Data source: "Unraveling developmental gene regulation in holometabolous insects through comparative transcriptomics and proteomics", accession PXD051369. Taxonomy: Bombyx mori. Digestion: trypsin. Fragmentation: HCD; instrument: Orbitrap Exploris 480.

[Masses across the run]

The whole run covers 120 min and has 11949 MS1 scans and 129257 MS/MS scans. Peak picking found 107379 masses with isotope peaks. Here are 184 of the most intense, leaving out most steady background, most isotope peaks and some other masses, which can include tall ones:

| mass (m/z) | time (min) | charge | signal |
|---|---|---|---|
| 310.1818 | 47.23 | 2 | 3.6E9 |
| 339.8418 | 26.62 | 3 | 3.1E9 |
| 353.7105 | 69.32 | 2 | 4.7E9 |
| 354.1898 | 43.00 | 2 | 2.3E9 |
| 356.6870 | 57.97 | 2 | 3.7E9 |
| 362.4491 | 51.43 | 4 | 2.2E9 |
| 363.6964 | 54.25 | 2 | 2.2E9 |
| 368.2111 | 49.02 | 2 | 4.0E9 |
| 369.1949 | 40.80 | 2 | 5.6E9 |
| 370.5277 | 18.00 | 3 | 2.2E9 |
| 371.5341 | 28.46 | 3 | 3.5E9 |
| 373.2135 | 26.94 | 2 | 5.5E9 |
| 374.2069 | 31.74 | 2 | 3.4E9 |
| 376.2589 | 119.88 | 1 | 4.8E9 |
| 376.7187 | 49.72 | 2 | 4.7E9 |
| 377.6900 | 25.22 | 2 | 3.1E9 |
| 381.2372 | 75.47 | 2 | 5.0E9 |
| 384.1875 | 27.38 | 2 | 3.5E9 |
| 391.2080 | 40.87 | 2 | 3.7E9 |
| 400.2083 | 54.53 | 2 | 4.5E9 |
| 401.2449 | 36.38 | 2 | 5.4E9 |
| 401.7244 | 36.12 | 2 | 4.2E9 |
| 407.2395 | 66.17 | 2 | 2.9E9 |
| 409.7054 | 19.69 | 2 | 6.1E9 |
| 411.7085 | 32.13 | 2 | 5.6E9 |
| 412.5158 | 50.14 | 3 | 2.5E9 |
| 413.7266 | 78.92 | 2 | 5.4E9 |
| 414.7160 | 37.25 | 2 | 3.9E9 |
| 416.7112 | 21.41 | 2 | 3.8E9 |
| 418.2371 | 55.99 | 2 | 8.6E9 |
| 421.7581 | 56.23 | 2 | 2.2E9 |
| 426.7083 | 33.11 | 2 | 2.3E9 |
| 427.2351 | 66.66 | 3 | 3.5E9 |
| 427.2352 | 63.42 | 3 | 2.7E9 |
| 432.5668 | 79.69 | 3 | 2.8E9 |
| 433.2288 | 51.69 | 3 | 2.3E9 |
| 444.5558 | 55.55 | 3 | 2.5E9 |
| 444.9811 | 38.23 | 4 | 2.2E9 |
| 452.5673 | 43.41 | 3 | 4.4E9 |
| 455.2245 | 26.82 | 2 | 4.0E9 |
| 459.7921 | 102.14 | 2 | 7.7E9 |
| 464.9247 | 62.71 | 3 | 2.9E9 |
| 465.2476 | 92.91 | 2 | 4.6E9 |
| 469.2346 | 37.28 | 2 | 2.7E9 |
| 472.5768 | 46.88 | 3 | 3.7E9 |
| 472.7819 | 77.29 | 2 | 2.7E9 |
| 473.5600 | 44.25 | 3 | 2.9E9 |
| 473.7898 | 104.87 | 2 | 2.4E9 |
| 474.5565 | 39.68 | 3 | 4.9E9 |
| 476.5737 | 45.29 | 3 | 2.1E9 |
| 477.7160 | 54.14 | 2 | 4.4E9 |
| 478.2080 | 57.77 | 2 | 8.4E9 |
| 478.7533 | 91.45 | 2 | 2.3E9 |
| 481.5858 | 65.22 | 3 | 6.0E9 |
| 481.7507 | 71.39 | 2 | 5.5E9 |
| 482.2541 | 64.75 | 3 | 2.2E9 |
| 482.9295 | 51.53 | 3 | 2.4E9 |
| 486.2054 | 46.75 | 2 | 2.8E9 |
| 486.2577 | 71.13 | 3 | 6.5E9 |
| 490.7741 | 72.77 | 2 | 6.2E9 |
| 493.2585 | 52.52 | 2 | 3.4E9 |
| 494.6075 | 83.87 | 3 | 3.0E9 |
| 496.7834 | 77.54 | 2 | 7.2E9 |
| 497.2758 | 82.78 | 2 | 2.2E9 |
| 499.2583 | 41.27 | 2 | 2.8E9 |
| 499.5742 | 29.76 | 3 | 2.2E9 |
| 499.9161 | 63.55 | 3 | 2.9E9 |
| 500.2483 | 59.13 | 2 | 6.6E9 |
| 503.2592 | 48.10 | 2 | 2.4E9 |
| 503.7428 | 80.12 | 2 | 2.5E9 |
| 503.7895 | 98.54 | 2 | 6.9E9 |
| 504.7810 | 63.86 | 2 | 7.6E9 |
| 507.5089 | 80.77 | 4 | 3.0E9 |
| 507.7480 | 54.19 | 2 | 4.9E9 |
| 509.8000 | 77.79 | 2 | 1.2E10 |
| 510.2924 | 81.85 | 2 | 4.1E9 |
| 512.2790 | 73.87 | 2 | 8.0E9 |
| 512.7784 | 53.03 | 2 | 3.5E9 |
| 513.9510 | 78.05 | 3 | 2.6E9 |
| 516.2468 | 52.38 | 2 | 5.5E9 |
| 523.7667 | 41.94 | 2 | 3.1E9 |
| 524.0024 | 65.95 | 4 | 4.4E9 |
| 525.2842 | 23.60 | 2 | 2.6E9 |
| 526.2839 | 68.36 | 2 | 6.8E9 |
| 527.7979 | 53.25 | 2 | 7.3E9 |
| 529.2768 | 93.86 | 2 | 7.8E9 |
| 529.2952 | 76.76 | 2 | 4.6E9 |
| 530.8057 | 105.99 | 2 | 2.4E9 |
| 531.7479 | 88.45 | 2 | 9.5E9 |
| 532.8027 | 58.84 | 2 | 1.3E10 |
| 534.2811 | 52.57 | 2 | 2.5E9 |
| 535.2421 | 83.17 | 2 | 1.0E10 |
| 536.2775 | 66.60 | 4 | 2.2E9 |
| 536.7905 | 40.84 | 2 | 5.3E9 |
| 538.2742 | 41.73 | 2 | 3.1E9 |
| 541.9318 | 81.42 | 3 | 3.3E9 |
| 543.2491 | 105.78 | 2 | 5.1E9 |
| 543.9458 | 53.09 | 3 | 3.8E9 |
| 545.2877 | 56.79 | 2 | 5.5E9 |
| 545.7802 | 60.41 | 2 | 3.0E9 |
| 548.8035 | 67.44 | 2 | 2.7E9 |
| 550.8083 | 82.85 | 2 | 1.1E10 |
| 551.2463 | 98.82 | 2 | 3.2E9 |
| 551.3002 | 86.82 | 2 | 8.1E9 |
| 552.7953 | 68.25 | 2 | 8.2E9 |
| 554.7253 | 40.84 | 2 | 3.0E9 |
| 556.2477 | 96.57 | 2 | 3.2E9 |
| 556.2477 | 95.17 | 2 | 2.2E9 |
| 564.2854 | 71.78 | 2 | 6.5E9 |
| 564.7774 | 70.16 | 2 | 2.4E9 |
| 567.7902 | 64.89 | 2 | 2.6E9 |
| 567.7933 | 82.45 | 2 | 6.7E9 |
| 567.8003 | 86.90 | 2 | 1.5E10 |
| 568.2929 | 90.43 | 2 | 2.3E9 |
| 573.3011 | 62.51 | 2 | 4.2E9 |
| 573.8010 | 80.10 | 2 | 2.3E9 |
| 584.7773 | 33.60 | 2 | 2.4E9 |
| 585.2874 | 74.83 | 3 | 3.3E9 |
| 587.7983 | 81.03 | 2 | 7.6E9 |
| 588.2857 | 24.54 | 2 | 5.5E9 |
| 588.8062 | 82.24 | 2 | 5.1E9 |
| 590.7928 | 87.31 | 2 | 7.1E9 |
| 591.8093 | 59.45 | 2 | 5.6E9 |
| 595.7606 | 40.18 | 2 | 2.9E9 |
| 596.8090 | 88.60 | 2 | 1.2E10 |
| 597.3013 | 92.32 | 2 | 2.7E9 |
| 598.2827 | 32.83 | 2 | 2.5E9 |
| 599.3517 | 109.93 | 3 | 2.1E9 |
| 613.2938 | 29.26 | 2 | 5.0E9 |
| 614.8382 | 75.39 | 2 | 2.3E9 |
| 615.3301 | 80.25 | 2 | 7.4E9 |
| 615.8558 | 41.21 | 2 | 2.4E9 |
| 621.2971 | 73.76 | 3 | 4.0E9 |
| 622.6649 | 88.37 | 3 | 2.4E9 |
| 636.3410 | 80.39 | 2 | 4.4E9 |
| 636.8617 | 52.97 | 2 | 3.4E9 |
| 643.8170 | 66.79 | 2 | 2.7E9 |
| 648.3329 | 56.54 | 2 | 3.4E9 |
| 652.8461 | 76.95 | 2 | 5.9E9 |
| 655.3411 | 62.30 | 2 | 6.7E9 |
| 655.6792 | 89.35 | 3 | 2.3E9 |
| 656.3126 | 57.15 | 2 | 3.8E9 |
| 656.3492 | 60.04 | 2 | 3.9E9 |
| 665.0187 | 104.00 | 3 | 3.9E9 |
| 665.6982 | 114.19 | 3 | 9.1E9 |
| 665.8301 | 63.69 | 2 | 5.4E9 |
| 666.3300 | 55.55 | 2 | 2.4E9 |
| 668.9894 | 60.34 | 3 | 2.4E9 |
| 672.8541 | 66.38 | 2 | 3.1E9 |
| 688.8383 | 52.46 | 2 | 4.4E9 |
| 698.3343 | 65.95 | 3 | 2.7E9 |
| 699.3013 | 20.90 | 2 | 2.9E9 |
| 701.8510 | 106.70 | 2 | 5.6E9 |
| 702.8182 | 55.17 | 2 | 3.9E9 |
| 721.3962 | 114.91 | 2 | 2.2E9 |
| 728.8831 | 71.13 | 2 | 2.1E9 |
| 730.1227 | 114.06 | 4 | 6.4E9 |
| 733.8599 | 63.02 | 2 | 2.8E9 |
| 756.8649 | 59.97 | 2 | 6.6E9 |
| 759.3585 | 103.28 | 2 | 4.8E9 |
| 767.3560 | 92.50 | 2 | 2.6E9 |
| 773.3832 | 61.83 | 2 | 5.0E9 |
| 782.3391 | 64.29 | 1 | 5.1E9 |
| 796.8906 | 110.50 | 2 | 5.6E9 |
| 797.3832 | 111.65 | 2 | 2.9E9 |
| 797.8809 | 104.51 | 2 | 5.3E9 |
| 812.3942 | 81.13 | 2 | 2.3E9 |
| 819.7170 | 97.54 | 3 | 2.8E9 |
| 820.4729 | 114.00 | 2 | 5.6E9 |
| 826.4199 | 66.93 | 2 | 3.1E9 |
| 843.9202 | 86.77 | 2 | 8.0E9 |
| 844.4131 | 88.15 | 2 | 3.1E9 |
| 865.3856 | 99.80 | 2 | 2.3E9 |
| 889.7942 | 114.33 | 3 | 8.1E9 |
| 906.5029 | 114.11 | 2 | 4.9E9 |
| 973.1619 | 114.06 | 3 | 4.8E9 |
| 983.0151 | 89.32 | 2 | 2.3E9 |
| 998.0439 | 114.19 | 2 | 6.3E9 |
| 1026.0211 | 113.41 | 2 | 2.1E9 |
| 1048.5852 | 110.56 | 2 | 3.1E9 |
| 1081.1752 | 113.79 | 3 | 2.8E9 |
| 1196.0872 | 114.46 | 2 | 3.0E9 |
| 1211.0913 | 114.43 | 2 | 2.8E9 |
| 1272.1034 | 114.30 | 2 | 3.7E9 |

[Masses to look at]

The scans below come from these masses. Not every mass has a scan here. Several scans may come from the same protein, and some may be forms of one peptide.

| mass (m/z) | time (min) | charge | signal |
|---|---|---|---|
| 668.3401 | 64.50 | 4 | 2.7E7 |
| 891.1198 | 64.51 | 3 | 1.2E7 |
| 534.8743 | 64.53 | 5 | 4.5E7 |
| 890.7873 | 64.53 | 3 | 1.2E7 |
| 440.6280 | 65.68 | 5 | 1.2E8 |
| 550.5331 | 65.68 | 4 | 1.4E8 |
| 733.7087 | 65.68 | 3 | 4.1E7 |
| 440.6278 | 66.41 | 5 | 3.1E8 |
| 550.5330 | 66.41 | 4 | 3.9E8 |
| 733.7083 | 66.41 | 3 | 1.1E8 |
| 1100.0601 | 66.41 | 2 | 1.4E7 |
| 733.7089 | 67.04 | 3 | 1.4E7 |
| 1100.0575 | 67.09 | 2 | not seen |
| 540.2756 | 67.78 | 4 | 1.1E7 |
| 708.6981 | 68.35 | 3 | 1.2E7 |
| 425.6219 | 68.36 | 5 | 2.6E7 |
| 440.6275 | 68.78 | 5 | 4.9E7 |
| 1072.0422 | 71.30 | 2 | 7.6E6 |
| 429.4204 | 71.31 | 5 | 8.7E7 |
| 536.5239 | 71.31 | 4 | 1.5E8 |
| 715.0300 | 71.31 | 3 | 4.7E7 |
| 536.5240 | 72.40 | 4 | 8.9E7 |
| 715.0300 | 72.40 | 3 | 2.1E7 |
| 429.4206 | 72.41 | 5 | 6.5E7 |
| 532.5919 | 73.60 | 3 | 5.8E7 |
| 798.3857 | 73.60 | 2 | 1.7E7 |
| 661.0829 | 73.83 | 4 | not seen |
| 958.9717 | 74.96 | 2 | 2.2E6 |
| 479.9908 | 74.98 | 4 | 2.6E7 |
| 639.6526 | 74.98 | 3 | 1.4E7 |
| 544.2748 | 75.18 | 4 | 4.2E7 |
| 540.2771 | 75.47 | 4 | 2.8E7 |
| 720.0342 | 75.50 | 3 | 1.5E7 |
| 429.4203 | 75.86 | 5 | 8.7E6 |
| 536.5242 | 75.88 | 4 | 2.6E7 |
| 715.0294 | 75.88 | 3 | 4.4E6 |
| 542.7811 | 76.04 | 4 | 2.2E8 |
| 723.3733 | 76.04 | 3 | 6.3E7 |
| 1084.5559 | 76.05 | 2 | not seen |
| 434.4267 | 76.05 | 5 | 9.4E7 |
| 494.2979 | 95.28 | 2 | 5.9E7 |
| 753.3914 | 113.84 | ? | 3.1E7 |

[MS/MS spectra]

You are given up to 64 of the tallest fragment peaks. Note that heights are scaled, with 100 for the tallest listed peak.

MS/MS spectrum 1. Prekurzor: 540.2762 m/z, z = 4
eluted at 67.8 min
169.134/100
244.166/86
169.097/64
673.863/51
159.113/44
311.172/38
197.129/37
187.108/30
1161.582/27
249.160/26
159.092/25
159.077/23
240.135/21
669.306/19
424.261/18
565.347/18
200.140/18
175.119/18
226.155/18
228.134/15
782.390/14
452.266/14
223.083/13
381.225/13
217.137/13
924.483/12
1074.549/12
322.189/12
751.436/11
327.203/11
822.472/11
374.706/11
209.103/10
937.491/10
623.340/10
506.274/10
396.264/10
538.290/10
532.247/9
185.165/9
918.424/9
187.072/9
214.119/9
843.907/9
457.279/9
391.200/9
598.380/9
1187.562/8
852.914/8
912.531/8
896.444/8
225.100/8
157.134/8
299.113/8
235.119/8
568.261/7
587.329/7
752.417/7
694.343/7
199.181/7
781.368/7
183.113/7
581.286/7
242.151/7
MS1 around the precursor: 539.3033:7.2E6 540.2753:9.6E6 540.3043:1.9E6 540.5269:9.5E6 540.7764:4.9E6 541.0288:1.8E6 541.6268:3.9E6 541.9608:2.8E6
Hits:
* VSAPVNLYH[Oxidation]SHDAWLAHPK	0.65
Source protein: Egg-specific protein (693022, Q17219), if the peptide is right
Assignments: imm W 159.092, a2 159.113, b2-18 169.097, b2 187.108, y2-18 226.155, b3-18 240.135, y2 244.166, PVN internal 311.172, LAH internal 322.189, VNL internal 327.203, y3 381.225, NLY internal 391.200, y4 452.266, y5 565.347, y14-18^2 843.907, y14^2 852.914, y8 937.491, y9 1074.549, y10 1161.582

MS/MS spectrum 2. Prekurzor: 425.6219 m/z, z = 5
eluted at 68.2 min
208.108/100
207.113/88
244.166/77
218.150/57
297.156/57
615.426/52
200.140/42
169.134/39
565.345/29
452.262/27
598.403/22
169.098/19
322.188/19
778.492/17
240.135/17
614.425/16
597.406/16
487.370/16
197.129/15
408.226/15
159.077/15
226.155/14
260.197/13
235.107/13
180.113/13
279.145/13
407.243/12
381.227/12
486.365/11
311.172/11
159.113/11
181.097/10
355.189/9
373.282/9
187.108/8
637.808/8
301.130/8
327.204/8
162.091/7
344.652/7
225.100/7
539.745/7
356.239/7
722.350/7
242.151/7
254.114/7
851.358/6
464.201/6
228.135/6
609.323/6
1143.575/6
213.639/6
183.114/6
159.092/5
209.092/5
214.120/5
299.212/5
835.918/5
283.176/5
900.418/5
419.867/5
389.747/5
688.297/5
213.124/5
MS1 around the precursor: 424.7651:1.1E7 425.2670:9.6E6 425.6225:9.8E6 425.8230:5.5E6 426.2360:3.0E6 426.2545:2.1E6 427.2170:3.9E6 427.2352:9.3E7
Hits:
* VSAPVNLYHSHD[Dehydrated]AWLAHPK	0.20
* VSAPVNLYHS[Dehydrated]HDAWLAHPK	0.15
Source protein: Egg-specific protein (693022, Q17219), if the peptide is right
Assignments under the best match: imm W 159.092, a2 159.113, b2-18 169.098, b2 187.108, y2-18 226.155, b3-18 240.135, y2 244.166, y5^2 283.176, PVN internal 311.172, LAH internal 322.188, VNL internal 327.204, y3 381.227, y4 452.262, y5 565.345, y12^2 722.350, y14^2 835.918, y10 1143.575

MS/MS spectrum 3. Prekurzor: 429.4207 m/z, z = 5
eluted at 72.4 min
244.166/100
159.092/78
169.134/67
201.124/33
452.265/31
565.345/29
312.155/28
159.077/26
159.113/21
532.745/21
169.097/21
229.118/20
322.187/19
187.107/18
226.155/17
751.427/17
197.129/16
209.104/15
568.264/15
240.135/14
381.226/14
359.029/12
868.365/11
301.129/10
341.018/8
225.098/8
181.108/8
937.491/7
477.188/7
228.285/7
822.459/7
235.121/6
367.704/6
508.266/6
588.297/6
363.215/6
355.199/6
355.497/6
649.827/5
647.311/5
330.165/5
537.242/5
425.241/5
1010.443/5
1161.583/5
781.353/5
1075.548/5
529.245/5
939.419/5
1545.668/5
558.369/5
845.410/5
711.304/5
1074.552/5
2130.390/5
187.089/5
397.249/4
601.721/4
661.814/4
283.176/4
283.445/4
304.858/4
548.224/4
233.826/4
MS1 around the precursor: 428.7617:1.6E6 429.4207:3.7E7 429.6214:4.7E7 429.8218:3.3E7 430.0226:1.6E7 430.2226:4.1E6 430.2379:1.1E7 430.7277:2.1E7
Hits:
* VSAPVN[Deamidated]LYHSHDAWLAHPK	0.95
Source protein: Egg-specific protein (693022, Q17219)
Assignments: SA internal 159.077, imm W 159.092, a2 159.113, b2-18 169.097, PV-28 internal 169.134, AH-28 internal 181.108, b2 187.107, PV internal 197.129, N[Deamidated]L-28 internal 201.124, AH internal 209.104, HS internal 225.098, y2-18 226.155, N[Deamidated]L internal 229.118, HP internal 235.121, b3-18 240.135, y2 244.166, y5^2 283.176, YH internal 301.129, PVN[Deamidated] internal 312.155, LAH internal 322.187, b4 355.199, y3-18 363.215, y6-17^2 367.704, y3 381.226, PVN[Deamidated]L internal 425.241, y4 452.265, HSHD internal 477.188, WLAH internal 508.266, N[Deamidated]LYH internal 529.245, y5 565.345, b16^3 588.297, y11^2 649.827, y6 751.427, b14-17^2 781.353, y7 822.459, y14^2 845.410, y8 937.491, y9 1074.552, y9 M+1 1075.548, y10 1161.583

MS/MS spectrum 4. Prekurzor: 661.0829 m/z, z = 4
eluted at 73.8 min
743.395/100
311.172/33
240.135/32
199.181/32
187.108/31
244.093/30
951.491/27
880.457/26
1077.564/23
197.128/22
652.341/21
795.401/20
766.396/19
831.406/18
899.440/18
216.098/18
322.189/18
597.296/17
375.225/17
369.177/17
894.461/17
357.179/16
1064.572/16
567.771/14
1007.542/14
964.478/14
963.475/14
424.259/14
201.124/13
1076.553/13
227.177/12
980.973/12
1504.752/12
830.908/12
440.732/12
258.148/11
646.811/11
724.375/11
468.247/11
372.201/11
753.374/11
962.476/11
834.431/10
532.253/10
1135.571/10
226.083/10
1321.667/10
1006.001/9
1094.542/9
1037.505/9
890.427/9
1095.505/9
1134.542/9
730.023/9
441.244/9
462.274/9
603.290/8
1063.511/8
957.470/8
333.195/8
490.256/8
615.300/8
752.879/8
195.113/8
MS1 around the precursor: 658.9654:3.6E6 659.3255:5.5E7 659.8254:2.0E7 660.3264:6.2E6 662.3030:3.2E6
Hits:
* VSAPVNLYHSHDAWLAHPK[Formyl]DVEK	0.90
Source protein: Egg-specific protein (693022, Q17219)
Assignments: b2 187.108, PV internal 197.128, b3-18 240.135, b3 258.148, PVN internal 311.172, LAH internal 322.189, PK[Formyl]D internal 369.177, y6^2 372.201, y3 375.225, PVNL internal 424.259, y7^2 440.732, PK[Formyl]DV internal 468.247, y4 490.256, y11-18^2 652.341, PVNLYH internal 724.375, y18^3 730.023, y6 743.395, y20^3 795.401, y14^2 830.908, y14^2 M+1 831.406, y7 880.457, y15-18^2 890.427, y15^2 899.440, y8 951.491, y16^2 980.973, y17^2 1037.505, y9 1064.572, b19^2 1076.553, y18^2 1094.542

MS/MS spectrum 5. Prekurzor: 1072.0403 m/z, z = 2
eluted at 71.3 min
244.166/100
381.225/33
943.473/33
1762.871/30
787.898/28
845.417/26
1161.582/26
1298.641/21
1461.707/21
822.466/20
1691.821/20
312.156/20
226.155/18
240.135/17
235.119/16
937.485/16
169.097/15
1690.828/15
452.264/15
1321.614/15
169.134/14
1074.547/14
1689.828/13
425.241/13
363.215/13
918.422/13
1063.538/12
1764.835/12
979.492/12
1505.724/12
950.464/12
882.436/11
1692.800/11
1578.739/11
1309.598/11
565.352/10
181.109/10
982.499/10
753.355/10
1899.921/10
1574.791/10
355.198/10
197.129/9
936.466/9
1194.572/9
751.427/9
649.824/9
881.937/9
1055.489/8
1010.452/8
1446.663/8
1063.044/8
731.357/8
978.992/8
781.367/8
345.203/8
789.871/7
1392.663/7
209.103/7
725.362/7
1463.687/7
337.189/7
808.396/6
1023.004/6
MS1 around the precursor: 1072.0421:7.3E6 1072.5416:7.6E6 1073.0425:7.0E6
Same neutral mass as scan 3, in a different charge state. The peaks in common include scan 3's y5, y6, y7, y8, y9, y10, y11^2 and y14^2.
Hits:
* VSAPVN[Deamidated]LYHSHDAWLAHPK	0.99
Source protein: Egg-specific protein (693022, Q17219)
Assignments: b2-18 169.097, PV-28 internal 169.134, AH-28 internal 181.109, PV internal 197.129, AH internal 209.103, y2-18 226.155, HP internal 235.119, b3-18 240.135, y2 244.166, PVN[Deamidated] internal 312.156, b4-18 337.189, b4 355.198, y3-18 363.215, y3 381.225, PVN[Deamidated]L internal 425.241, y4 452.264, y5 565.352, y11^2 649.824, PVN[Deamidated]LYH internal 725.362, y12^2 731.357, y6 751.427, b14-17^2 781.367, y13^2 787.898, b14^2 789.871, y7 822.466, y14^2 845.417, b16^2 881.937, b16^2 M+1 882.436, y8 937.485, y16^2 943.473, b17^2 950.464, y17^2 978.992, y17^2 M+1 979.492, b9 982.499, precursor-18^2 1063.044, precursor-17^2 1063.538, y9 1074.547, y10 1161.582, y11 1298.641, b12 1321.614, b13 1392.663, y12 1461.707, y13 1574.791, b14 1578.739, y14 1689.828, y14 M+1 1690.828, b15 1691.821, b16 1762.871, b17 1899.921

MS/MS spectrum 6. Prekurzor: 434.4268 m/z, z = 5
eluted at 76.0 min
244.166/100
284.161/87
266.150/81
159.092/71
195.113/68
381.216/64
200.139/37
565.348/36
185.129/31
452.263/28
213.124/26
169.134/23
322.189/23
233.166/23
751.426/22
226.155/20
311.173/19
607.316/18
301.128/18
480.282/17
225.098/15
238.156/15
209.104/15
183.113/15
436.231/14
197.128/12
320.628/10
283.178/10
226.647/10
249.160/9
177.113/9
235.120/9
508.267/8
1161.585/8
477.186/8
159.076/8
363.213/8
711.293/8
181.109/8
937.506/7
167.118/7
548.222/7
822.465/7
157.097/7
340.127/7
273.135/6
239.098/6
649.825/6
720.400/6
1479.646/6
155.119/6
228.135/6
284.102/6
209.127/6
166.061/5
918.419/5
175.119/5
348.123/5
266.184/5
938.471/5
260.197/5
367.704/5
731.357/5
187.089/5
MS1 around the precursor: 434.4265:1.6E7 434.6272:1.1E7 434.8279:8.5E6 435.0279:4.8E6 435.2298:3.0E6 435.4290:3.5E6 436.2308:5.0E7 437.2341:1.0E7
Relative to scan 3, this peptide measures about 25.03 Da heavier. Shared peaks include scan 3's y2, y4, y5, y5^2, y6, y7, y10 and y11^2.
Hits:
* [Delta:H(2)C(2)]-VSAPVNLYHSHDAWLAHPK	0.90
Source protein: Egg-specific protein (693022, Q17219)
Assignments: SA internal 159.076, imm W 159.092, PV-28 internal 169.134, AH-28 internal 181.109, a2 185.129, b2-18 195.113, PV internal 197.128, NL-28 internal 200.139, AH internal 209.104, b2 213.124, HS internal 225.098, y2-18 226.155, NL internal 228.135, HP internal 235.120, y2 244.166, b3-18 266.150, YH-28 internal 273.135, y5^2 283.178, b3 284.161, YH internal 301.128, PVN internal 311.173, LAH internal 322.189, SHD internal 340.127, y3-18 363.213, y6-17^2 367.704, b4 381.216, y4 452.263, HSHD internal 477.186, b5 480.282, WLAH internal 508.267, y5 565.348, b11-18^2 607.316, y11^2 649.825, y12^2 731.357, y6 751.426, y7 822.465, y10 1161.585

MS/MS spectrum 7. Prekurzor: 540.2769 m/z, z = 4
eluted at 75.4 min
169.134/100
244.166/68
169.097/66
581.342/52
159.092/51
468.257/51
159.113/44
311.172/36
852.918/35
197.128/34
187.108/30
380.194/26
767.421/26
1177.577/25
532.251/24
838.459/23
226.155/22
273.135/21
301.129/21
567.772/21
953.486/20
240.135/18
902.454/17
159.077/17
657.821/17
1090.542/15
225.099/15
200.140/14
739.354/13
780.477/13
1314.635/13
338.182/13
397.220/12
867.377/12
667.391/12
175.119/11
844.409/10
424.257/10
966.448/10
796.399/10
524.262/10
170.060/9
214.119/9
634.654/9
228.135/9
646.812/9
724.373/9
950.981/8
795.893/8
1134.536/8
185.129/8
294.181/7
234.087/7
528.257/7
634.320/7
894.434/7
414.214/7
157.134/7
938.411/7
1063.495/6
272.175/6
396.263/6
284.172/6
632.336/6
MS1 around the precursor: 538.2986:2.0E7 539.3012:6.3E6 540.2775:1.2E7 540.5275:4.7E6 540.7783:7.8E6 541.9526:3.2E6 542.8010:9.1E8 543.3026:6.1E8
Relative to scan 3, this peptide measures about 15.01 Da heavier. Recurring here: that scan's b2 and y2. Moved by the same mass, divided by the ion's charge: scan 3's y14^2 to 852.918.
Hits:
* VSAPVNLYHSHDAWLAH[Oxidation]PK	0.90
Source protein: Egg-specific protein (693022, Q17219)
Assignments: LA-28 internal 157.134, SA internal 159.077, imm W 159.092, a2 159.113, b2-18 169.097, PV-28 internal 169.134, LA internal 185.129, b2 187.108, PV internal 197.128, NL-28 internal 200.140, VN internal 214.119, HS internal 225.099, y2-18 226.155, NL internal 228.135, b3-18 240.135, y2 244.166, YH-28 internal 273.135, YH internal 301.129, PVN internal 311.172, LAH[Oxidation] internal 338.182, y3-17 380.194, y3 397.220, LYH internal 414.214, PVNL internal 424.257, y4 468.257, WLAH[Oxidation] internal 524.262, NLYH internal 528.257, y5 581.342, y16^3 634.320, y16^3 M+1 634.654, y11^2 657.821, y12^2 739.354, y6 767.421, y13^2 795.893, y13^2 M+1 796.399, y7 838.459, y14-17^2 844.409, y14^2 852.918, y15^2 902.454, y16^2 950.981, y8 953.486, y9 1090.542, y10 1177.577, y11 1314.635

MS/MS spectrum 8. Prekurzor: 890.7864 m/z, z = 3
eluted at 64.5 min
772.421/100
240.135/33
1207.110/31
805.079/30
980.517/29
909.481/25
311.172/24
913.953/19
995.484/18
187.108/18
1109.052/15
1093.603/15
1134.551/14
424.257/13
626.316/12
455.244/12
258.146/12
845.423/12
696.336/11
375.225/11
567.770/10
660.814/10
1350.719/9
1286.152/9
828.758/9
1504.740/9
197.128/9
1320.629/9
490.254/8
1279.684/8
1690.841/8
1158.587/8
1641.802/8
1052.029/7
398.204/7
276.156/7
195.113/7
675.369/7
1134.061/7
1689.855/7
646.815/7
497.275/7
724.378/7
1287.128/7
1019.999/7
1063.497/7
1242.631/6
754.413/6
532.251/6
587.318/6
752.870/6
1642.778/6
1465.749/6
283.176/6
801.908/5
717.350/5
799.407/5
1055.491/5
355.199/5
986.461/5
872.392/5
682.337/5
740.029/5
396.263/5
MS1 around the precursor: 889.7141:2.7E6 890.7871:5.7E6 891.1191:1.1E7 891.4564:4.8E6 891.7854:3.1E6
Relative to scan 4, this peptide measures about 29.03 Da heavier. Shared peaks include scan 4's b2, b3, y3 and y4. Shifted by that mass, divided by the ion's charge: that scan's y6 to 772.421, y7 to 909.481, y7^2 to 455.244, y8 to 980.517, y9 to 1093.603.
Hits:
* VSAPVNLYHSHDAWLAHPK[Carbamidomethyl]DVEK	0.90
Source protein: Egg-specific protein (693022, Q17219)
Assignments: b2 187.108, PV internal 197.128, b3-18 240.135, b3 258.146, y2 276.156, PK[Carbamidomethyl] internal 283.176, PVN internal 311.172, b4 355.199, y3 375.225, PK[Carbamidomethyl]D internal 398.204, PVNL internal 424.257, y7^2 455.244, y4 490.254, PK[Carbamidomethyl]DV internal 497.275, PVNLY internal 587.318, PK[Carbamidomethyl]DVE internal 626.316, y5 675.369, b13^2 696.336, y12-18^2 724.378, y6-18 754.413, y6 772.421, y13^2 801.908, y20^3 805.079, y21^3 828.758, y14^2 845.423, y7 909.481, y15^2 913.953, y8 980.517, y16^2 995.484, y17^2 1052.029, y9 1093.603, y18^2 1109.052, y19^2 1158.587, y20^2 1207.110, y21^2 1242.631, y10 1279.684, y22^2 1286.152, b12 1320.629, y11 1350.719, y12 1465.749, b15 1690.841

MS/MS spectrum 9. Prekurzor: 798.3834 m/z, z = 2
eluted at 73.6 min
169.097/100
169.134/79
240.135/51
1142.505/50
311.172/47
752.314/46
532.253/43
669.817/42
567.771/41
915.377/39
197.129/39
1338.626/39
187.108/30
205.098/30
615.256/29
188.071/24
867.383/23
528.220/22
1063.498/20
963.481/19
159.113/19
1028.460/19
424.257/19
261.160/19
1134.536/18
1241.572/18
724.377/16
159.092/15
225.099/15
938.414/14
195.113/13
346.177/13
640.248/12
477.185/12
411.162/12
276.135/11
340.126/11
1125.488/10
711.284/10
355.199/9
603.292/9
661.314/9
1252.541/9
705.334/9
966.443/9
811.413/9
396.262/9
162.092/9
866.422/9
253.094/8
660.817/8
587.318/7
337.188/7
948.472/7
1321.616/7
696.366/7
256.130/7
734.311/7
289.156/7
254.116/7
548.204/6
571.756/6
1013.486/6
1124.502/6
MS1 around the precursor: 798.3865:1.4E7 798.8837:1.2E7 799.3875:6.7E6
Compared with scan 8, the neutral mass is about 1074.59 Da lighter. Shared peaks include scan 8's b2 and b4. Shifted by that mass, divided by the ion's charge: scan 8's y10 to 205.098 (y1 here), y11 to 276.135 (y2 here), y18^2 to 571.756 (y9^2 here), y20^2 to 669.817 (y11^2 here), y21^2 to 705.334 (y12^2 here).
Hits:
* VSAPVNLYHSHDAW	0.99
Source protein: Egg-specific protein (693022, Q17219)
Assignments: imm W 159.092, a2 159.113, b2-18 169.097, PV-28 internal 169.134, b2 187.108, PV internal 197.129, y1 205.098, HS internal 225.099, b3-18 240.135, HD internal 253.094, SAP internal 256.130, y2 276.135, PVN internal 311.172, b4-18 337.188, SHD internal 340.126, b4 355.199, SHDA internal 411.162, PVNL internal 424.257, HSHD internal 477.185, y4 528.220, y9^2 571.756, PVNLY internal 587.318, y5 615.256, b12^2 660.817, b12^2 M+1 661.314, y11^2 669.817, y12^2 705.334, PVNLYH internal 724.377, y6 752.314, y7 915.377, y8 1028.460, y9-18 1124.502, y9 1142.505, y10 1241.572, y11 1338.626

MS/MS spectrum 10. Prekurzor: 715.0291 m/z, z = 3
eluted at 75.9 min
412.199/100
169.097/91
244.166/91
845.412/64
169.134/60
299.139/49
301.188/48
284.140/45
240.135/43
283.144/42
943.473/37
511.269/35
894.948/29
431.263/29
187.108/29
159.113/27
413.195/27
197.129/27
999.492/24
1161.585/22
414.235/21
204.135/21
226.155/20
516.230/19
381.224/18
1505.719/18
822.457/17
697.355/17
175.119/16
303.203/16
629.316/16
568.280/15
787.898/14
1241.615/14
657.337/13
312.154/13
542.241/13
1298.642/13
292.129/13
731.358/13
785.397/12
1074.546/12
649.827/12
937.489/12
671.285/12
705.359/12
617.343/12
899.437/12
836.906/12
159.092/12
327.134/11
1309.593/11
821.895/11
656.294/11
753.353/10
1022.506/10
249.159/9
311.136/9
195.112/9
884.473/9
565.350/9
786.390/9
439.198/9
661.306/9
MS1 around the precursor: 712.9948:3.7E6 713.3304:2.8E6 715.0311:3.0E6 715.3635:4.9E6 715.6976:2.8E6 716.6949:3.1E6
The same neutral mass as scan 5, in a different charge state, but 5 min later. The peaks in common include that scan's y9, y10, y11, y11^2, y12^2, y13^2, y14^2 and y16^2.
Hits:
* VSAPVN[Deamidated]LYHSHDAWLAHPK	0.99
Source protein: Egg-specific protein (693022, Q17219)
Assignments: imm W 159.092, a2 159.113, b2-18 169.097, b2 187.108, y2-18 226.155, b3-18 240.135, y2 244.166, PVN[Deamidated] internal 312.154, y3 381.224, y5 565.350, y16^3 629.316, y11^2 649.827, b12^2 661.306, y12^2 731.358, y13^2 787.898, y7 822.457, y14-17^2 836.906, y14^2 845.412, y15^2 894.948, y8 937.489, y16^2 943.473, y18^2 1022.506, y9 1074.546, y10 1161.585, y11 1298.642

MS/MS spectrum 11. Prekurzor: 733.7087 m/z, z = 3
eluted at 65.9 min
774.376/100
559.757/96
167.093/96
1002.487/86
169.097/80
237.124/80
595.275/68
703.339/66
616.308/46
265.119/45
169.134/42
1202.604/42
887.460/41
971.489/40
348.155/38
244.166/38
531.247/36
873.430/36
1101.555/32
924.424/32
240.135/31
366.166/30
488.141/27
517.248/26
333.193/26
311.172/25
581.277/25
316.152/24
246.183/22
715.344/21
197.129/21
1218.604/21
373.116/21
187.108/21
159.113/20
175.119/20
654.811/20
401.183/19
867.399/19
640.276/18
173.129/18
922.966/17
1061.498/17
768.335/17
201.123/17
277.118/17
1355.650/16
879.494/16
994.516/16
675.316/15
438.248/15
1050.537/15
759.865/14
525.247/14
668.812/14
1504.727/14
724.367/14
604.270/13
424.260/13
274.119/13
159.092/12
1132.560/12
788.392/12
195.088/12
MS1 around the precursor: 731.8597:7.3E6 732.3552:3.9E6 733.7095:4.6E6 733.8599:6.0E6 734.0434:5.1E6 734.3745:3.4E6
Relative to scan 7, the neutral mass is about 41.03 Da heavier. The peaks in common include that scan's b2 and y2. Shifted by that mass: scan 7's y3 to 438.248, y7 to 879.494, y8 to 994.516, y10 to 1218.604, y11 to 1355.650.
Hits:
* VSAPVNLYHSHDAWLAH[Carbamidomethyl]PK	0.90
Source protein: Egg-specific protein (693022, Q17219)
Assignments: imm W 159.092, a2 159.113, b2-18 169.097, b2 187.108, b3-18 240.135, y2 244.166, PVN internal 311.172, PVNL internal 424.260, y3 438.248, y12^2 759.865, y14^2 873.430, y7 879.494, y15^2 922.966, y16^2 971.489, y8 994.516, y18^2 1050.537, y10 1218.604, y11 1355.650

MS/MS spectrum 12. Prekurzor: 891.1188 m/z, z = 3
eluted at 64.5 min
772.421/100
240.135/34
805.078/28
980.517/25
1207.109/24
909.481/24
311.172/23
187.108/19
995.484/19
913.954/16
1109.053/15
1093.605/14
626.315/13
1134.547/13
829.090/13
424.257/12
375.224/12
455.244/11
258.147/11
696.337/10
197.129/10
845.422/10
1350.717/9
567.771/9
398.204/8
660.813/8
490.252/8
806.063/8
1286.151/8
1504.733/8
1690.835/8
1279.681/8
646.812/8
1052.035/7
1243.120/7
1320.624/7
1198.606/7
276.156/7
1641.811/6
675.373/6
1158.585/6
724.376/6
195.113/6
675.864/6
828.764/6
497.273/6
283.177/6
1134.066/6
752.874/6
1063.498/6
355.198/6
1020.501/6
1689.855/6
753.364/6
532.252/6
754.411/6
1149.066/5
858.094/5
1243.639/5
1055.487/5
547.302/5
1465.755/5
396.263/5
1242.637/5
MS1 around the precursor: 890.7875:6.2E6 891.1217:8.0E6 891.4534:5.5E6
Hits:
* VSAPVNLYHSHDAWLAHPK[Carboxymethyl]DVEK	0.35
Source protein: Egg-specific protein (693022, Q17219), if the peptide is right
Assignments: b2 187.108, b3-18 240.135, b3 258.147, y2 276.156, PVN internal 311.172, b4 355.198, y3 375.224, PVNL internal 424.257, y4 490.252, b13^2 696.337, PVNLYH internal 724.376, y22^3 858.094, b20^2 1149.066, b21^2 1198.606, y21^2 1243.120, b12 1320.624, b15 1690.835

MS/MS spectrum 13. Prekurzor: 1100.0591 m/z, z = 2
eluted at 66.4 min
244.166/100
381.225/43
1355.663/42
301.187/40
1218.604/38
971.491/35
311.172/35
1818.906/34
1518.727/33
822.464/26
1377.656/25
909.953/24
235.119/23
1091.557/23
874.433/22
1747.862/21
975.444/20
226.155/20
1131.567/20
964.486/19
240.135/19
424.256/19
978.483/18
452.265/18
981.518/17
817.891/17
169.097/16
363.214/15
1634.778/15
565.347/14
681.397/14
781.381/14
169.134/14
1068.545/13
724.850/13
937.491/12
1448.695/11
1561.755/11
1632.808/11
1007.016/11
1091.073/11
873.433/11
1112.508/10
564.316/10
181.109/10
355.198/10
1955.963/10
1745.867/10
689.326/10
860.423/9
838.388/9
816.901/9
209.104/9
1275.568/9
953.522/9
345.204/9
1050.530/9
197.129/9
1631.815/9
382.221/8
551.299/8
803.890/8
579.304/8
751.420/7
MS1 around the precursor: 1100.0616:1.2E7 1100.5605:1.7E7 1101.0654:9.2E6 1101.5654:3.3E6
Same neutral mass as scan 11, in a different charge state and at about the same time. A modification may sit on another residue here, which would move the fragments between the two sites. Shared peaks include that scan's y2, y10, y11, y14^2, y16^2 and y18^2.
Hits:
* VSAPVNLYHSH[Carbamidomethyl]DAWLAHPK	0.90
Source protein: Egg-specific protein (693022, Q17219)
Assignments: b2-18 169.097, PV-28 internal 169.134, AH-28 internal 181.109, PV internal 197.129, AH internal 209.104, y2-18 226.155, HP internal 235.119, b3-18 240.135, y2 244.166, PVN internal 311.172, b4 355.198, y3-18 363.214, y3 381.225, PVNL internal 424.256, y4 452.265, y5 565.347, b7 681.397, b12^2 689.326, b13^2 724.850, y6 751.420, b14^2 817.891, y7 822.464, y14^2 873.433, b15^2 874.433, b16^2 909.953, y8 937.491, a9 953.522, b9-17 964.486, y16^2 971.491, b17^2 978.483, b9 981.518, y17^2 1007.016, y18^2 1050.530, b10 1068.545, precursor-17^2 1091.557, y9 1131.567, y10 1218.604, y11 1355.663, b12 1377.656, b13 1448.695, y12 1518.727, y13 1631.815, y13 M+1 1632.808, b14 1634.778, y14 1745.867, b15 1747.862, b16 1818.906, b17 1955.963

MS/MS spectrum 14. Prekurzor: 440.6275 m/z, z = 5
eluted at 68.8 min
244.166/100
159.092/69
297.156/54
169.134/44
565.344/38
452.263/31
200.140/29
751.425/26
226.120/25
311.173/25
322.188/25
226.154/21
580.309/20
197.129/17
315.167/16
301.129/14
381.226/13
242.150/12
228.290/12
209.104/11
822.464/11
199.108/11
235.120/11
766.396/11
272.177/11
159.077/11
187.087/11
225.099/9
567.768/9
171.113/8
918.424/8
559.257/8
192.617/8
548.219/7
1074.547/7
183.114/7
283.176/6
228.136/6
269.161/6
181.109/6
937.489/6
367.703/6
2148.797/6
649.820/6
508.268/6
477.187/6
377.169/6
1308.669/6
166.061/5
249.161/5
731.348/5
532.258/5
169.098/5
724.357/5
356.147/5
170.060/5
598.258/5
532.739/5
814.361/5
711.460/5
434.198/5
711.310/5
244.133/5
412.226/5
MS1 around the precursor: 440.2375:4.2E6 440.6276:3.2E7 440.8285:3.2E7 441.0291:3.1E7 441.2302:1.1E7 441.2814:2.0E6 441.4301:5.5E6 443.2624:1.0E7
Same neutral mass as scan 13, in a different charge state, but 2 min later. A modification may sit on another residue here, which would move the fragments between the two sites. Recurring here: scan 13's y2, y3, y4, y5, y6, y7 and y8.
Hits:
* [Carbamidomethyl]-VSAPVNLYHSHDAWLAHPK	0.75
Source protein: Egg-specific protein (693022, Q17219), if the peptide is right
Assignments: SA internal 159.077, imm W 159.092, AP internal 169.098, PV-28 internal 169.134, AH-28 internal 181.109, PV internal 197.129, NL-28 internal 200.140, AH internal 209.104, HS internal 225.099, b2-18 226.120, y2-18 226.154, NL internal 228.136, HP internal 235.120, b2 244.133, y2 244.166, y5^2 283.176, b3-18 297.156, YH internal 301.129, PVN internal 311.173, b3 315.167, LAH internal 322.188, y6-17^2 367.703, y3 381.226, b4 412.226, y4 452.263, HSHD internal 477.187, WLAH internal 508.268, y5 565.344, y11^2 649.820, y12^2 731.348, y6 751.425, y7 822.464, y8 937.489, y9 1074.547

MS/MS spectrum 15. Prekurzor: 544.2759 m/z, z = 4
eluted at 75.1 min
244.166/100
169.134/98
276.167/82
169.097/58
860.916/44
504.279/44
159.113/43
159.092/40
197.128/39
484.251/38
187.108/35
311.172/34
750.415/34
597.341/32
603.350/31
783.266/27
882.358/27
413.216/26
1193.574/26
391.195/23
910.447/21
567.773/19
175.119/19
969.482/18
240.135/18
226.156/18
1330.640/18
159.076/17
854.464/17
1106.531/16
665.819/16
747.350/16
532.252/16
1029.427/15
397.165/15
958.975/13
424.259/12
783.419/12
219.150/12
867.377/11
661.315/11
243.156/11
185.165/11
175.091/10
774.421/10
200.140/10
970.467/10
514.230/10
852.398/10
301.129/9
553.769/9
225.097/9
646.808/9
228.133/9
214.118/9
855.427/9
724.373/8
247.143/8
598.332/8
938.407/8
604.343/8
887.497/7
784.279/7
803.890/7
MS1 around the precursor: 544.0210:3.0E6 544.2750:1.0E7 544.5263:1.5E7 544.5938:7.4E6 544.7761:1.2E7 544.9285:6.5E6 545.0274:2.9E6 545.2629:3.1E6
Hits: no confident match

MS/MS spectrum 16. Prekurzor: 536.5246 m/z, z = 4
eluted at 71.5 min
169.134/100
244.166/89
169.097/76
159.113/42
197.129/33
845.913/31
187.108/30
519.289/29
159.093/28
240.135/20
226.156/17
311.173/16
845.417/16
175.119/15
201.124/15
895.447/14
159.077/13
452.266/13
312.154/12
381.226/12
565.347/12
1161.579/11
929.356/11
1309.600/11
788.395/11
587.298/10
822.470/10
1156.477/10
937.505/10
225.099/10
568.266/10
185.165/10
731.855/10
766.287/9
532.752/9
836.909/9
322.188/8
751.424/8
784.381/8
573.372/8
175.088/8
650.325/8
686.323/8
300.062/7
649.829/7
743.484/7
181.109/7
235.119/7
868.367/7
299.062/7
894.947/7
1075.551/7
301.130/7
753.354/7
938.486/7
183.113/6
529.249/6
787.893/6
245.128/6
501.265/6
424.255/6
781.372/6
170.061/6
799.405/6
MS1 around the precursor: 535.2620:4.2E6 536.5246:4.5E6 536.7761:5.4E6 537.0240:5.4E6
The same neutral mass as scan 3, in a different charge state. The peaks in common include scan 3's y4, y5, y6, y7, y8, y10, y11^2 and y14^2.
Hits:
* VSAPVN[Deamidated]LYHSHDAWLAHPK	0.75
Source protein: Egg-specific protein (693022, Q17219), if the peptide is right
Assignments: SA internal 159.077, imm W 159.093, a2 159.113, b2-18 169.097, PV-28 internal 169.134, b2 187.108, PV internal 197.129, HS internal 225.099, y2-18 226.156, HP internal 235.119, b3-18 240.135, y2 244.166, YH internal 301.130, PVN[Deamidated] internal 312.154, LAH internal 322.188, y3 381.226, y4 452.266, y5 565.347, y11^2 649.829, y6 751.424, b14-17^2 781.372, y13^2 787.893, y13^2 M+1 788.395, y7 822.470, y14-17^2 836.909, y14^2 845.417, y14^2 M+1 845.913, y15^2 894.947, y15^2 M+1 895.447, y8 937.505, y10 1161.579

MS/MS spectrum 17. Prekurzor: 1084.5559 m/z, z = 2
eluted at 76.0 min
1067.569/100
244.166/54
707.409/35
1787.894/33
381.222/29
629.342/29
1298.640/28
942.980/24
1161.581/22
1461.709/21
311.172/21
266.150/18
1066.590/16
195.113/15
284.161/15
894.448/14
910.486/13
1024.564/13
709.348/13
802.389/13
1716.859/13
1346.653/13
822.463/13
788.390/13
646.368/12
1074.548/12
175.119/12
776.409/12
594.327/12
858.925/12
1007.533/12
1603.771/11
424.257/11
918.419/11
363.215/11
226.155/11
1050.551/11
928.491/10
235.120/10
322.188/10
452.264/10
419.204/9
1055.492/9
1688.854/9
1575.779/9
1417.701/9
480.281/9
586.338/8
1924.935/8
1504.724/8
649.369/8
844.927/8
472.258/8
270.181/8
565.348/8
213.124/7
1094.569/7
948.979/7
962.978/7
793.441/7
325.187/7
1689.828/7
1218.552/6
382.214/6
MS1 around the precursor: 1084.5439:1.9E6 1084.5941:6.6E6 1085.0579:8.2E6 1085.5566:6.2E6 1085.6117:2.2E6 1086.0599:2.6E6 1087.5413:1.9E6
The same neutral mass as scan 6, in a different charge state and at about the same time. The peaks in common include scan 6's b2, b3, b5, y2, y4, y5, y7 and y10.
Hits:
* [Delta:H(2)C(2)]-VSAPVNLYHSHDAWLAHPK	0.85
Source protein: Egg-specific protein (693022, Q17219)
Assignments: b2-18 195.113, b2 213.124, y2-18 226.155, HP internal 235.120, y2 244.166, b3-18 266.150, b3 284.161, PVN internal 311.172, LAH internal 322.188, y3-18 363.215, y3 381.222, PVNL internal 424.257, y4 452.264, b5 480.281, y5 565.348, b6 594.327, b7 707.409, b13^2 709.348, b14^2 802.389, y7 822.463, y14^2 844.927, b15^2 858.925, b16^2 894.448, y16^2 942.980, b17^2 962.978, b9 1007.533, y9 1074.548, b10 1094.569, y10 1161.581, y11 1298.640, b12 1346.653, b13 1417.701, y12 1461.709, a14 1575.779, b14 1603.771, a15 1688.854, b15 1716.859, b16 1787.894, b17 1924.935

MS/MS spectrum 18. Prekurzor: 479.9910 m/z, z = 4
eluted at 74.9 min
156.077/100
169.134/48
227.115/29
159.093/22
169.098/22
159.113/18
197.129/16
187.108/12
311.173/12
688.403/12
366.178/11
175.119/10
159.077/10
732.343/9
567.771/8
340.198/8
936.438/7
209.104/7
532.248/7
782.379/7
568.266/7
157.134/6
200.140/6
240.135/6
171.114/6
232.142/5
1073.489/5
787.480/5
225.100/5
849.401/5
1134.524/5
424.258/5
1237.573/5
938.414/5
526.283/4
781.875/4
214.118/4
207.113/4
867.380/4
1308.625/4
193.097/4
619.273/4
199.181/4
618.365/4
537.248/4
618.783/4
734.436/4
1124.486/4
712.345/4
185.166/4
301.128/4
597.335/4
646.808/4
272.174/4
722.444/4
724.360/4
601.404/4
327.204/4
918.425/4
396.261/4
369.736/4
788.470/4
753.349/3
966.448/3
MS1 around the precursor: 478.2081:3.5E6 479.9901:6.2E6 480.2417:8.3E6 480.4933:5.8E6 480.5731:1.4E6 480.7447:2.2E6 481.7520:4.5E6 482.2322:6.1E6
Compared with scan 13, this peptide measures about 282.17 Da lighter. Shifted by that mass, divided by the ion's charge: that scan's y9 to 849.401 (y7 here), y10 to 936.438 (y8 here), y11 to 1073.489 (y9 here), y14^2 to 732.343 (y12^2 here).
Hits:
* VSAPVNLYHSHDAWLAH	0.99
Source protein: Egg-specific protein (693022, Q17219)
Assignments: y1 156.077, SA internal 159.077, imm W 159.093, a2 159.113, b2-18 169.098, PV-28 internal 169.134, b2 187.108, PV internal 197.129, y2-18 209.104, VN internal 214.118, HS internal 225.100, y2 227.115, b3-18 240.135, YH internal 301.128, PVN internal 311.173, VNL internal 327.204, y3 340.198, PVNL internal 424.258, y4 526.283, y9^2 537.248, y10^2 618.783, y6 712.345, y12^2 732.343, y13^2 781.875, y13^2 M+1 782.379, y7 849.401, y8-18 918.425, y8 936.438, y9 1073.489

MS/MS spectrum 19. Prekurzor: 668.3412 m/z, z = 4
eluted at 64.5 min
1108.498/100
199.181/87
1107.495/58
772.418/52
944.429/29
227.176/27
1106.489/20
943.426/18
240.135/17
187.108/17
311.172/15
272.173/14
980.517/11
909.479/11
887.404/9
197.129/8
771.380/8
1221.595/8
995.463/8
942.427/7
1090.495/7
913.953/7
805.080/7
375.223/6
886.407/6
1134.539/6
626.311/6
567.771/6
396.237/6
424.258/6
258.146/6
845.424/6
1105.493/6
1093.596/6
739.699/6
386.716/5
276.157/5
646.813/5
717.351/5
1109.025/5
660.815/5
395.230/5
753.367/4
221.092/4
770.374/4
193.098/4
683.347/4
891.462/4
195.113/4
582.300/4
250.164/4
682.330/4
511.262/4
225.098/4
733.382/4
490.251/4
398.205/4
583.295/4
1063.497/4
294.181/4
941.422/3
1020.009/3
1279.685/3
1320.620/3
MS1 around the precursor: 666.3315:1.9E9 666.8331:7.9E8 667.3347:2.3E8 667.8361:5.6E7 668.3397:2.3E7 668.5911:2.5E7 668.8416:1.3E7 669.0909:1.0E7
Same neutral mass as scan 8, at another charge and at about the same time. Recurring here: that scan's y7, y8, y9, y10, y14^2, y15^2, y16^2 and y20^3.
Hits:
* VSAPVNLYHSHDAWLAHPK[Carbamidomethyl]DVEK	0.70
Source protein: Egg-specific protein (693022, Q17219), if the peptide is right
Assignments: b2 187.108, b3-18 240.135, b3 258.146, y2 276.157, PVN internal 311.172, y3 375.223, y6^2 386.716, PK[Carbamidomethyl]D internal 398.205, PVNL internal 424.258, y4 490.251, PK[Carbamidomethyl]DVE internal 626.311, b12^2 660.815, y12^2 733.382, y18^3 739.699, y6 772.418, y20^3 805.080, y14^2 845.424, y7-18 891.462, y7 909.479, y15^2 913.953, y8 980.517, y16^2 995.463, y9 1093.596, y18^2 1109.025, y10 1279.685, b12 1320.620

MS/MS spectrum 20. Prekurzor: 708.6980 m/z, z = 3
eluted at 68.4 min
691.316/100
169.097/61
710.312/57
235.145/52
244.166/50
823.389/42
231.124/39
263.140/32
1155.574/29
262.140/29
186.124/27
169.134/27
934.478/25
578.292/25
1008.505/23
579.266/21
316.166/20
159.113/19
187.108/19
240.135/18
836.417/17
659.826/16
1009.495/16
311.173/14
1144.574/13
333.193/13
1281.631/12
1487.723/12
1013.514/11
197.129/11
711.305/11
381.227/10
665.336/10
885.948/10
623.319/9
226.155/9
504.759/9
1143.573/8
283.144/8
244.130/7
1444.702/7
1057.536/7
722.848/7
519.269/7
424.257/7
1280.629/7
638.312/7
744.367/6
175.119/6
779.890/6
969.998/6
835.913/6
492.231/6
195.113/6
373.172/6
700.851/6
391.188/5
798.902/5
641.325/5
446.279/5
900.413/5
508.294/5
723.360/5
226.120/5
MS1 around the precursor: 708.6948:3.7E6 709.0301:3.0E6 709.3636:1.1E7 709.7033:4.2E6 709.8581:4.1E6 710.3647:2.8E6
Hits:
* VSAPVNLYHSHD[Dehydrated]AWLAHPK	0.20
* VSAPVNLYHS[Dehydrated]HDAWLAHPK	0.15
Source protein: Egg-specific protein (693022, Q17219), if the peptide is right
Assignments under the best match: a2 159.113, b2-18 169.097, b2 187.108, y2-18 226.155, b3-18 240.135, y2 244.166, y3 381.227, y14^2 835.913, y10 1143.573, y11 1280.629

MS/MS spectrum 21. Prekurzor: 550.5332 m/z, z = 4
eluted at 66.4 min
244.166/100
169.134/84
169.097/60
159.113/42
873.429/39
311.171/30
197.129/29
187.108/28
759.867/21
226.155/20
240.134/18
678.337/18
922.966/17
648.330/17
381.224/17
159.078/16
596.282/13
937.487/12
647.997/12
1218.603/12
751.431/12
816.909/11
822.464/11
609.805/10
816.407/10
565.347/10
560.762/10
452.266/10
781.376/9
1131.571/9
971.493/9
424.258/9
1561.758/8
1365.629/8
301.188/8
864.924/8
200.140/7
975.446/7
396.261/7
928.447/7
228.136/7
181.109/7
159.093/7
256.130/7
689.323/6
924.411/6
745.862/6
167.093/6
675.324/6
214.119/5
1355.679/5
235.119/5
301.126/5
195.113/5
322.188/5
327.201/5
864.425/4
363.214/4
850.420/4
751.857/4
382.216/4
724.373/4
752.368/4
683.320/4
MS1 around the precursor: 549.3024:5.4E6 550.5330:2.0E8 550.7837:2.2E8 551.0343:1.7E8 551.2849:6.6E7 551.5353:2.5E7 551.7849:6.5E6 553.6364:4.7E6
The same neutral mass as scan 13, at another charge and at about the same time. Shared peaks include scan 13's y5, y6, y7, y8, y9, y10, y14^2 and y16^2.
Hits:
* VSAPVNLYHSH[Carbamidomethyl]DAWLAHPK	0.90
Source protein: Egg-specific protein (693022, Q17219)
Assignments: SA internal 159.078, imm W 159.093, a2 159.113, b2-18 169.097, PV-28 internal 169.134, b2 187.108, PV internal 197.129, NL-28 internal 200.140, VN internal 214.119, y2-18 226.155, NL internal 228.136, HP internal 235.119, b3-18 240.134, y2 244.166, SAP internal 256.130, PVN internal 311.171, LAH internal 322.188, VNL internal 327.201, y3-18 363.214, y3 381.224, PVNL internal 424.258, y4 452.266, y5 565.347, y10^2 609.805, y16^3 647.997, y16^3 M+1 648.330, y11^2 678.337, y6 751.431, y12^2 759.867, y13^2 816.407, y13^2 M+1 816.909, y7 822.464, y14-18^2 864.425, y14-17^2 864.924, y14^2 873.429, y15^2 922.966, y8 937.487, y16^2 971.493, y9 1131.571, y10 1218.603

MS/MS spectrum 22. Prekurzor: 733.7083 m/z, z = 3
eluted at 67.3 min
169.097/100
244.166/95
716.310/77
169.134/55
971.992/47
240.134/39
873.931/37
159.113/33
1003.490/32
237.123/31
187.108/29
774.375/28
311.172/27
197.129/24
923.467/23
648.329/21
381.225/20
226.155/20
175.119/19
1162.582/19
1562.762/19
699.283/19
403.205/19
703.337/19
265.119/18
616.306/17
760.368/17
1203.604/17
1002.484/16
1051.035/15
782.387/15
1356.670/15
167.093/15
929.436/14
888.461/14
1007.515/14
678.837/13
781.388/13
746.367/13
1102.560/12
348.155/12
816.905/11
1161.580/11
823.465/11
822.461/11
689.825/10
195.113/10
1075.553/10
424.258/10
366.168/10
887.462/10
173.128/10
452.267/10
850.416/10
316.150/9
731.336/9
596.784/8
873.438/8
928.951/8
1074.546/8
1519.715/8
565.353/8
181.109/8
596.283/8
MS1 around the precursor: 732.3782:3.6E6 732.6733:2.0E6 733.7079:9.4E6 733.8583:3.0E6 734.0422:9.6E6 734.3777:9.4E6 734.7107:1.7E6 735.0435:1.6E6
The same neutral mass as scan 13, at another charge. A modification may sit on another residue here, which would move the fragments between the two sites. Recurring here: that scan's y2, y3, y4, y5, y7 and y14^2.
Hits:
* VSAPVNLYH[Carbamidomethyl]SHDAWLAHPK	0.70
Source protein: Egg-specific protein (693022, Q17219), if the peptide is right
Assignments: a2 159.113, b2-18 169.097, b2 187.108, y2-18 226.155, b3-18 240.134, y2 244.166, PVN internal 311.172, y3 381.225, PVNL internal 424.258, y4 452.267, y5 565.353, y7 822.461, y14^2 873.438, y9 1074.546, y9 M+1 1075.553, y10 1161.580

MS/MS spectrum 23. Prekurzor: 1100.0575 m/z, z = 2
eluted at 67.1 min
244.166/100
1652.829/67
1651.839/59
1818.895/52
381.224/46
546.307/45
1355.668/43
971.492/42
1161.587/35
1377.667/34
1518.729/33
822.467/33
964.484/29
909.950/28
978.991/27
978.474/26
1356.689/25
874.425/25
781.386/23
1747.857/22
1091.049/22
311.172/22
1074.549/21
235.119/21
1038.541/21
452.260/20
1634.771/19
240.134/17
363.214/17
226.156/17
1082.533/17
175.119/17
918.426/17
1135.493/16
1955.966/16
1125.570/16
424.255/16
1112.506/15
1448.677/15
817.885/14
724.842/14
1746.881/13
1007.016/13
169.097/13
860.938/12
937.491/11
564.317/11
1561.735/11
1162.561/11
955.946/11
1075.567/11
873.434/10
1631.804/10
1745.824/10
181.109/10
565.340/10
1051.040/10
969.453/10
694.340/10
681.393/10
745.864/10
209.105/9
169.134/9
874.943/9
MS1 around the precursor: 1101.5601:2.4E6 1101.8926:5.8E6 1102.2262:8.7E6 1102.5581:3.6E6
Same precursor as scan 13. A modification may sit on another residue here, which would move the fragments between the two sites. Recurring here: that scan's y7, y8, y11, y12, y13, y14^2, y16^2 and y17^2.
Hits:
* VSAPVNLYH[Carbamidomethyl]SHDAWLAHPK	0.90
Source protein: Egg-specific protein (693022, Q17219)
Assignments: b2-18 169.097, AH-28 internal 181.109, AH internal 209.105, y2-18 226.156, HP internal 235.119, b3-18 240.134, y2 244.166, PVN internal 311.172, y3-18 363.214, y3 381.224, PVNL internal 424.255, y4 452.260, y5 565.340, b7 681.393, b13^2 724.842, b14^2 817.885, y7 822.467, y14^2 873.434, b15^2 874.425, b16^2 909.950, y8 937.491, y16^2 971.492, b17^2 978.474, y17^2 1007.016, b9 1038.541, y9 1074.549, precursor-18^2 1091.049, b10 1125.570, y10 1161.587, y11 1355.668, b12 1377.667, b13 1448.677, y12 1518.729, y13 1631.804, b14 1634.771, y14 1745.824, b15 1747.857, b16 1818.895, b17 1955.966

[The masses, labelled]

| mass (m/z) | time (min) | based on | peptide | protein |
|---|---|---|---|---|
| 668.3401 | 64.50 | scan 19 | VSAPVNLYHSHDAWLAHPK[Carbamidomethyl]DVEK (uncertain) | Egg-specific protein (Q17219), if the peptide is right |
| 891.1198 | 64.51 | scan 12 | VSAPVNLYHSHDAWLAHPK[Carboxymethyl]DVEK (only a guess) | Egg-specific protein (Q17219), if the peptide is right |
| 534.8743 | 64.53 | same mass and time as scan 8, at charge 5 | VSAPVNLYHSHDAWLAHPK[Carbamidomethyl]DVEK | Egg-specific protein (Q17219) |
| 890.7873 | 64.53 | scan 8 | VSAPVNLYHSHDAWLAHPK[Carbamidomethyl]DVEK | Egg-specific protein (Q17219) |
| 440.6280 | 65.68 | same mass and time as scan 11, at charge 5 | VSAPVNLYHSHDAWLAH[Carbamidomethyl]PK | Egg-specific protein (Q17219) |
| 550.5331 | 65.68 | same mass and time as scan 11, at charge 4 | VSAPVNLYHSHDAWLAH[Carbamidomethyl]PK | Egg-specific protein (Q17219) |
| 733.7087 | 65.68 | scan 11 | VSAPVNLYHSHDAWLAH[Carbamidomethyl]PK | Egg-specific protein (Q17219) |
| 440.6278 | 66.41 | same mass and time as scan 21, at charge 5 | VSAPVNLYHSH[Carbamidomethyl]DAWLAHPK | Egg-specific protein (Q17219) |
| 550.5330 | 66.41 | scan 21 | VSAPVNLYHSH[Carbamidomethyl]DAWLAHPK | Egg-specific protein (Q17219) |
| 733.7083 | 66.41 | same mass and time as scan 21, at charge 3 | VSAPVNLYHSH[Carbamidomethyl]DAWLAHPK | Egg-specific protein (Q17219) |
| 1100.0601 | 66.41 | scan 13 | VSAPVNLYHSH[Carbamidomethyl]DAWLAHPK | Egg-specific protein (Q17219) |
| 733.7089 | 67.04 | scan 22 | VSAPVNLYH[Carbamidomethyl]SHDAWLAHPK (uncertain) | Egg-specific protein (Q17219), if the peptide is right |
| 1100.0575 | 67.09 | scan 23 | VSAPVNLYH[Carbamidomethyl]SHDAWLAHPK | Egg-specific protein (Q17219) |
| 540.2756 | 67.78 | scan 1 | VSAPVNLYH[Oxidation]SHDAWLAHPK (uncertain) | Egg-specific protein (Q17219), if the peptide is right |
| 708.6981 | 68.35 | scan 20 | VSAPVNLYHSHD[Dehydrated]AWLAHPK (only a guess) | Egg-specific protein (Q17219), if the peptide is right |
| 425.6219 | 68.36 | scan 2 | VSAPVNLYHSHD[Dehydrated]AWLAHPK (only a guess) | Egg-specific protein (Q17219), if the peptide is right |
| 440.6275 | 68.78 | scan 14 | [Carbamidomethyl]-VSAPVNLYHSHDAWLAHPK (uncertain) | Egg-specific protein (Q17219), if the peptide is right |
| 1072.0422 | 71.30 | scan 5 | VSAPVN[Deamidated]LYHSHDAWLAHPK | Egg-specific protein (Q17219) |
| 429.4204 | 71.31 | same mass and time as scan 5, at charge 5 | VSAPVN[Deamidated]LYHSHDAWLAHPK | Egg-specific protein (Q17219) |
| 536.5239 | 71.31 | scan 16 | VSAPVN[Deamidated]LYHSHDAWLAHPK (uncertain) | Egg-specific protein (Q17219), if the peptide is right |
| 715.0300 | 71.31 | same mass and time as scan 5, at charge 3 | VSAPVN[Deamidated]LYHSHDAWLAHPK | Egg-specific protein (Q17219) |
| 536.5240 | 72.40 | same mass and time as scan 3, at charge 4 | VSAPVN[Deamidated]LYHSHDAWLAHPK | Egg-specific protein (Q17219) |
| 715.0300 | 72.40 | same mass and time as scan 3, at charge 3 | VSAPVN[Deamidated]LYHSHDAWLAHPK | Egg-specific protein (Q17219) |
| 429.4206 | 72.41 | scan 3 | VSAPVN[Deamidated]LYHSHDAWLAHPK | Egg-specific protein (Q17219) |
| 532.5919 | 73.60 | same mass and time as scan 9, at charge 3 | VSAPVNLYHSHDAW | Egg-specific protein (Q17219) |
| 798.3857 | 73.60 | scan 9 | VSAPVNLYHSHDAW | Egg-specific protein (Q17219) |
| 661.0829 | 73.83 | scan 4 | VSAPVNLYHSHDAWLAHPK[Formyl]DVEK | Egg-specific protein (Q17219) |
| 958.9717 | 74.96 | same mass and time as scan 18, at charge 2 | VSAPVNLYHSHDAWLAH | Egg-specific protein (Q17219) |
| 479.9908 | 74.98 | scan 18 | VSAPVNLYHSHDAWLAH | Egg-specific protein (Q17219) |
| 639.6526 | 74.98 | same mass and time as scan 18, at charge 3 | VSAPVNLYHSHDAWLAH | Egg-specific protein (Q17219) |
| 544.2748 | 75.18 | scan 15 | unknown | - |
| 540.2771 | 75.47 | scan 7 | VSAPVNLYHSHDAWLAH[Oxidation]PK | Egg-specific protein (Q17219) |
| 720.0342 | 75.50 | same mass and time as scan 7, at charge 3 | VSAPVNLYHSHDAWLAH[Oxidation]PK | Egg-specific protein (Q17219) |
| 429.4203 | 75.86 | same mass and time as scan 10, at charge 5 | VSAPVN[Deamidated]LYHSHDAWLAHPK | Egg-specific protein (Q17219) |
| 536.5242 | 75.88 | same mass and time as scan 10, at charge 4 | VSAPVN[Deamidated]LYHSHDAWLAHPK | Egg-specific protein (Q17219) |
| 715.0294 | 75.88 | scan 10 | VSAPVN[Deamidated]LYHSHDAWLAHPK | Egg-specific protein (Q17219) |
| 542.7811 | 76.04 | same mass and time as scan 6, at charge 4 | [Delta:H(2)C(2)]-VSAPVNLYHSHDAWLAHPK | Egg-specific protein (Q17219) |
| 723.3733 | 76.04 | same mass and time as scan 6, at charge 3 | [Delta:H(2)C(2)]-VSAPVNLYHSHDAWLAHPK | Egg-specific protein (Q17219) |
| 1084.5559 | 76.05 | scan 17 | [Delta:H(2)C(2)]-VSAPVNLYHSHDAWLAHPK | Egg-specific protein (Q17219) |
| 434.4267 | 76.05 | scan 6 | [Delta:H(2)C(2)]-VSAPVNLYHSHDAWLAHPK | Egg-specific protein (Q17219) |
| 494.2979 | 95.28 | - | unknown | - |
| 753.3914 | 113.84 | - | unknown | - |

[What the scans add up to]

- Scans 3, 4, 5, 6, 7, 8, 9, 10, 11, 13, 17, 18, 21 and 23: 4 peptides of Egg-specific protein (693022, Q17219). These scans cover residues 490-512 of its 559 residues. Scans 1, 2, 12, 14, 16, 19, 20 and 22 may belong here too.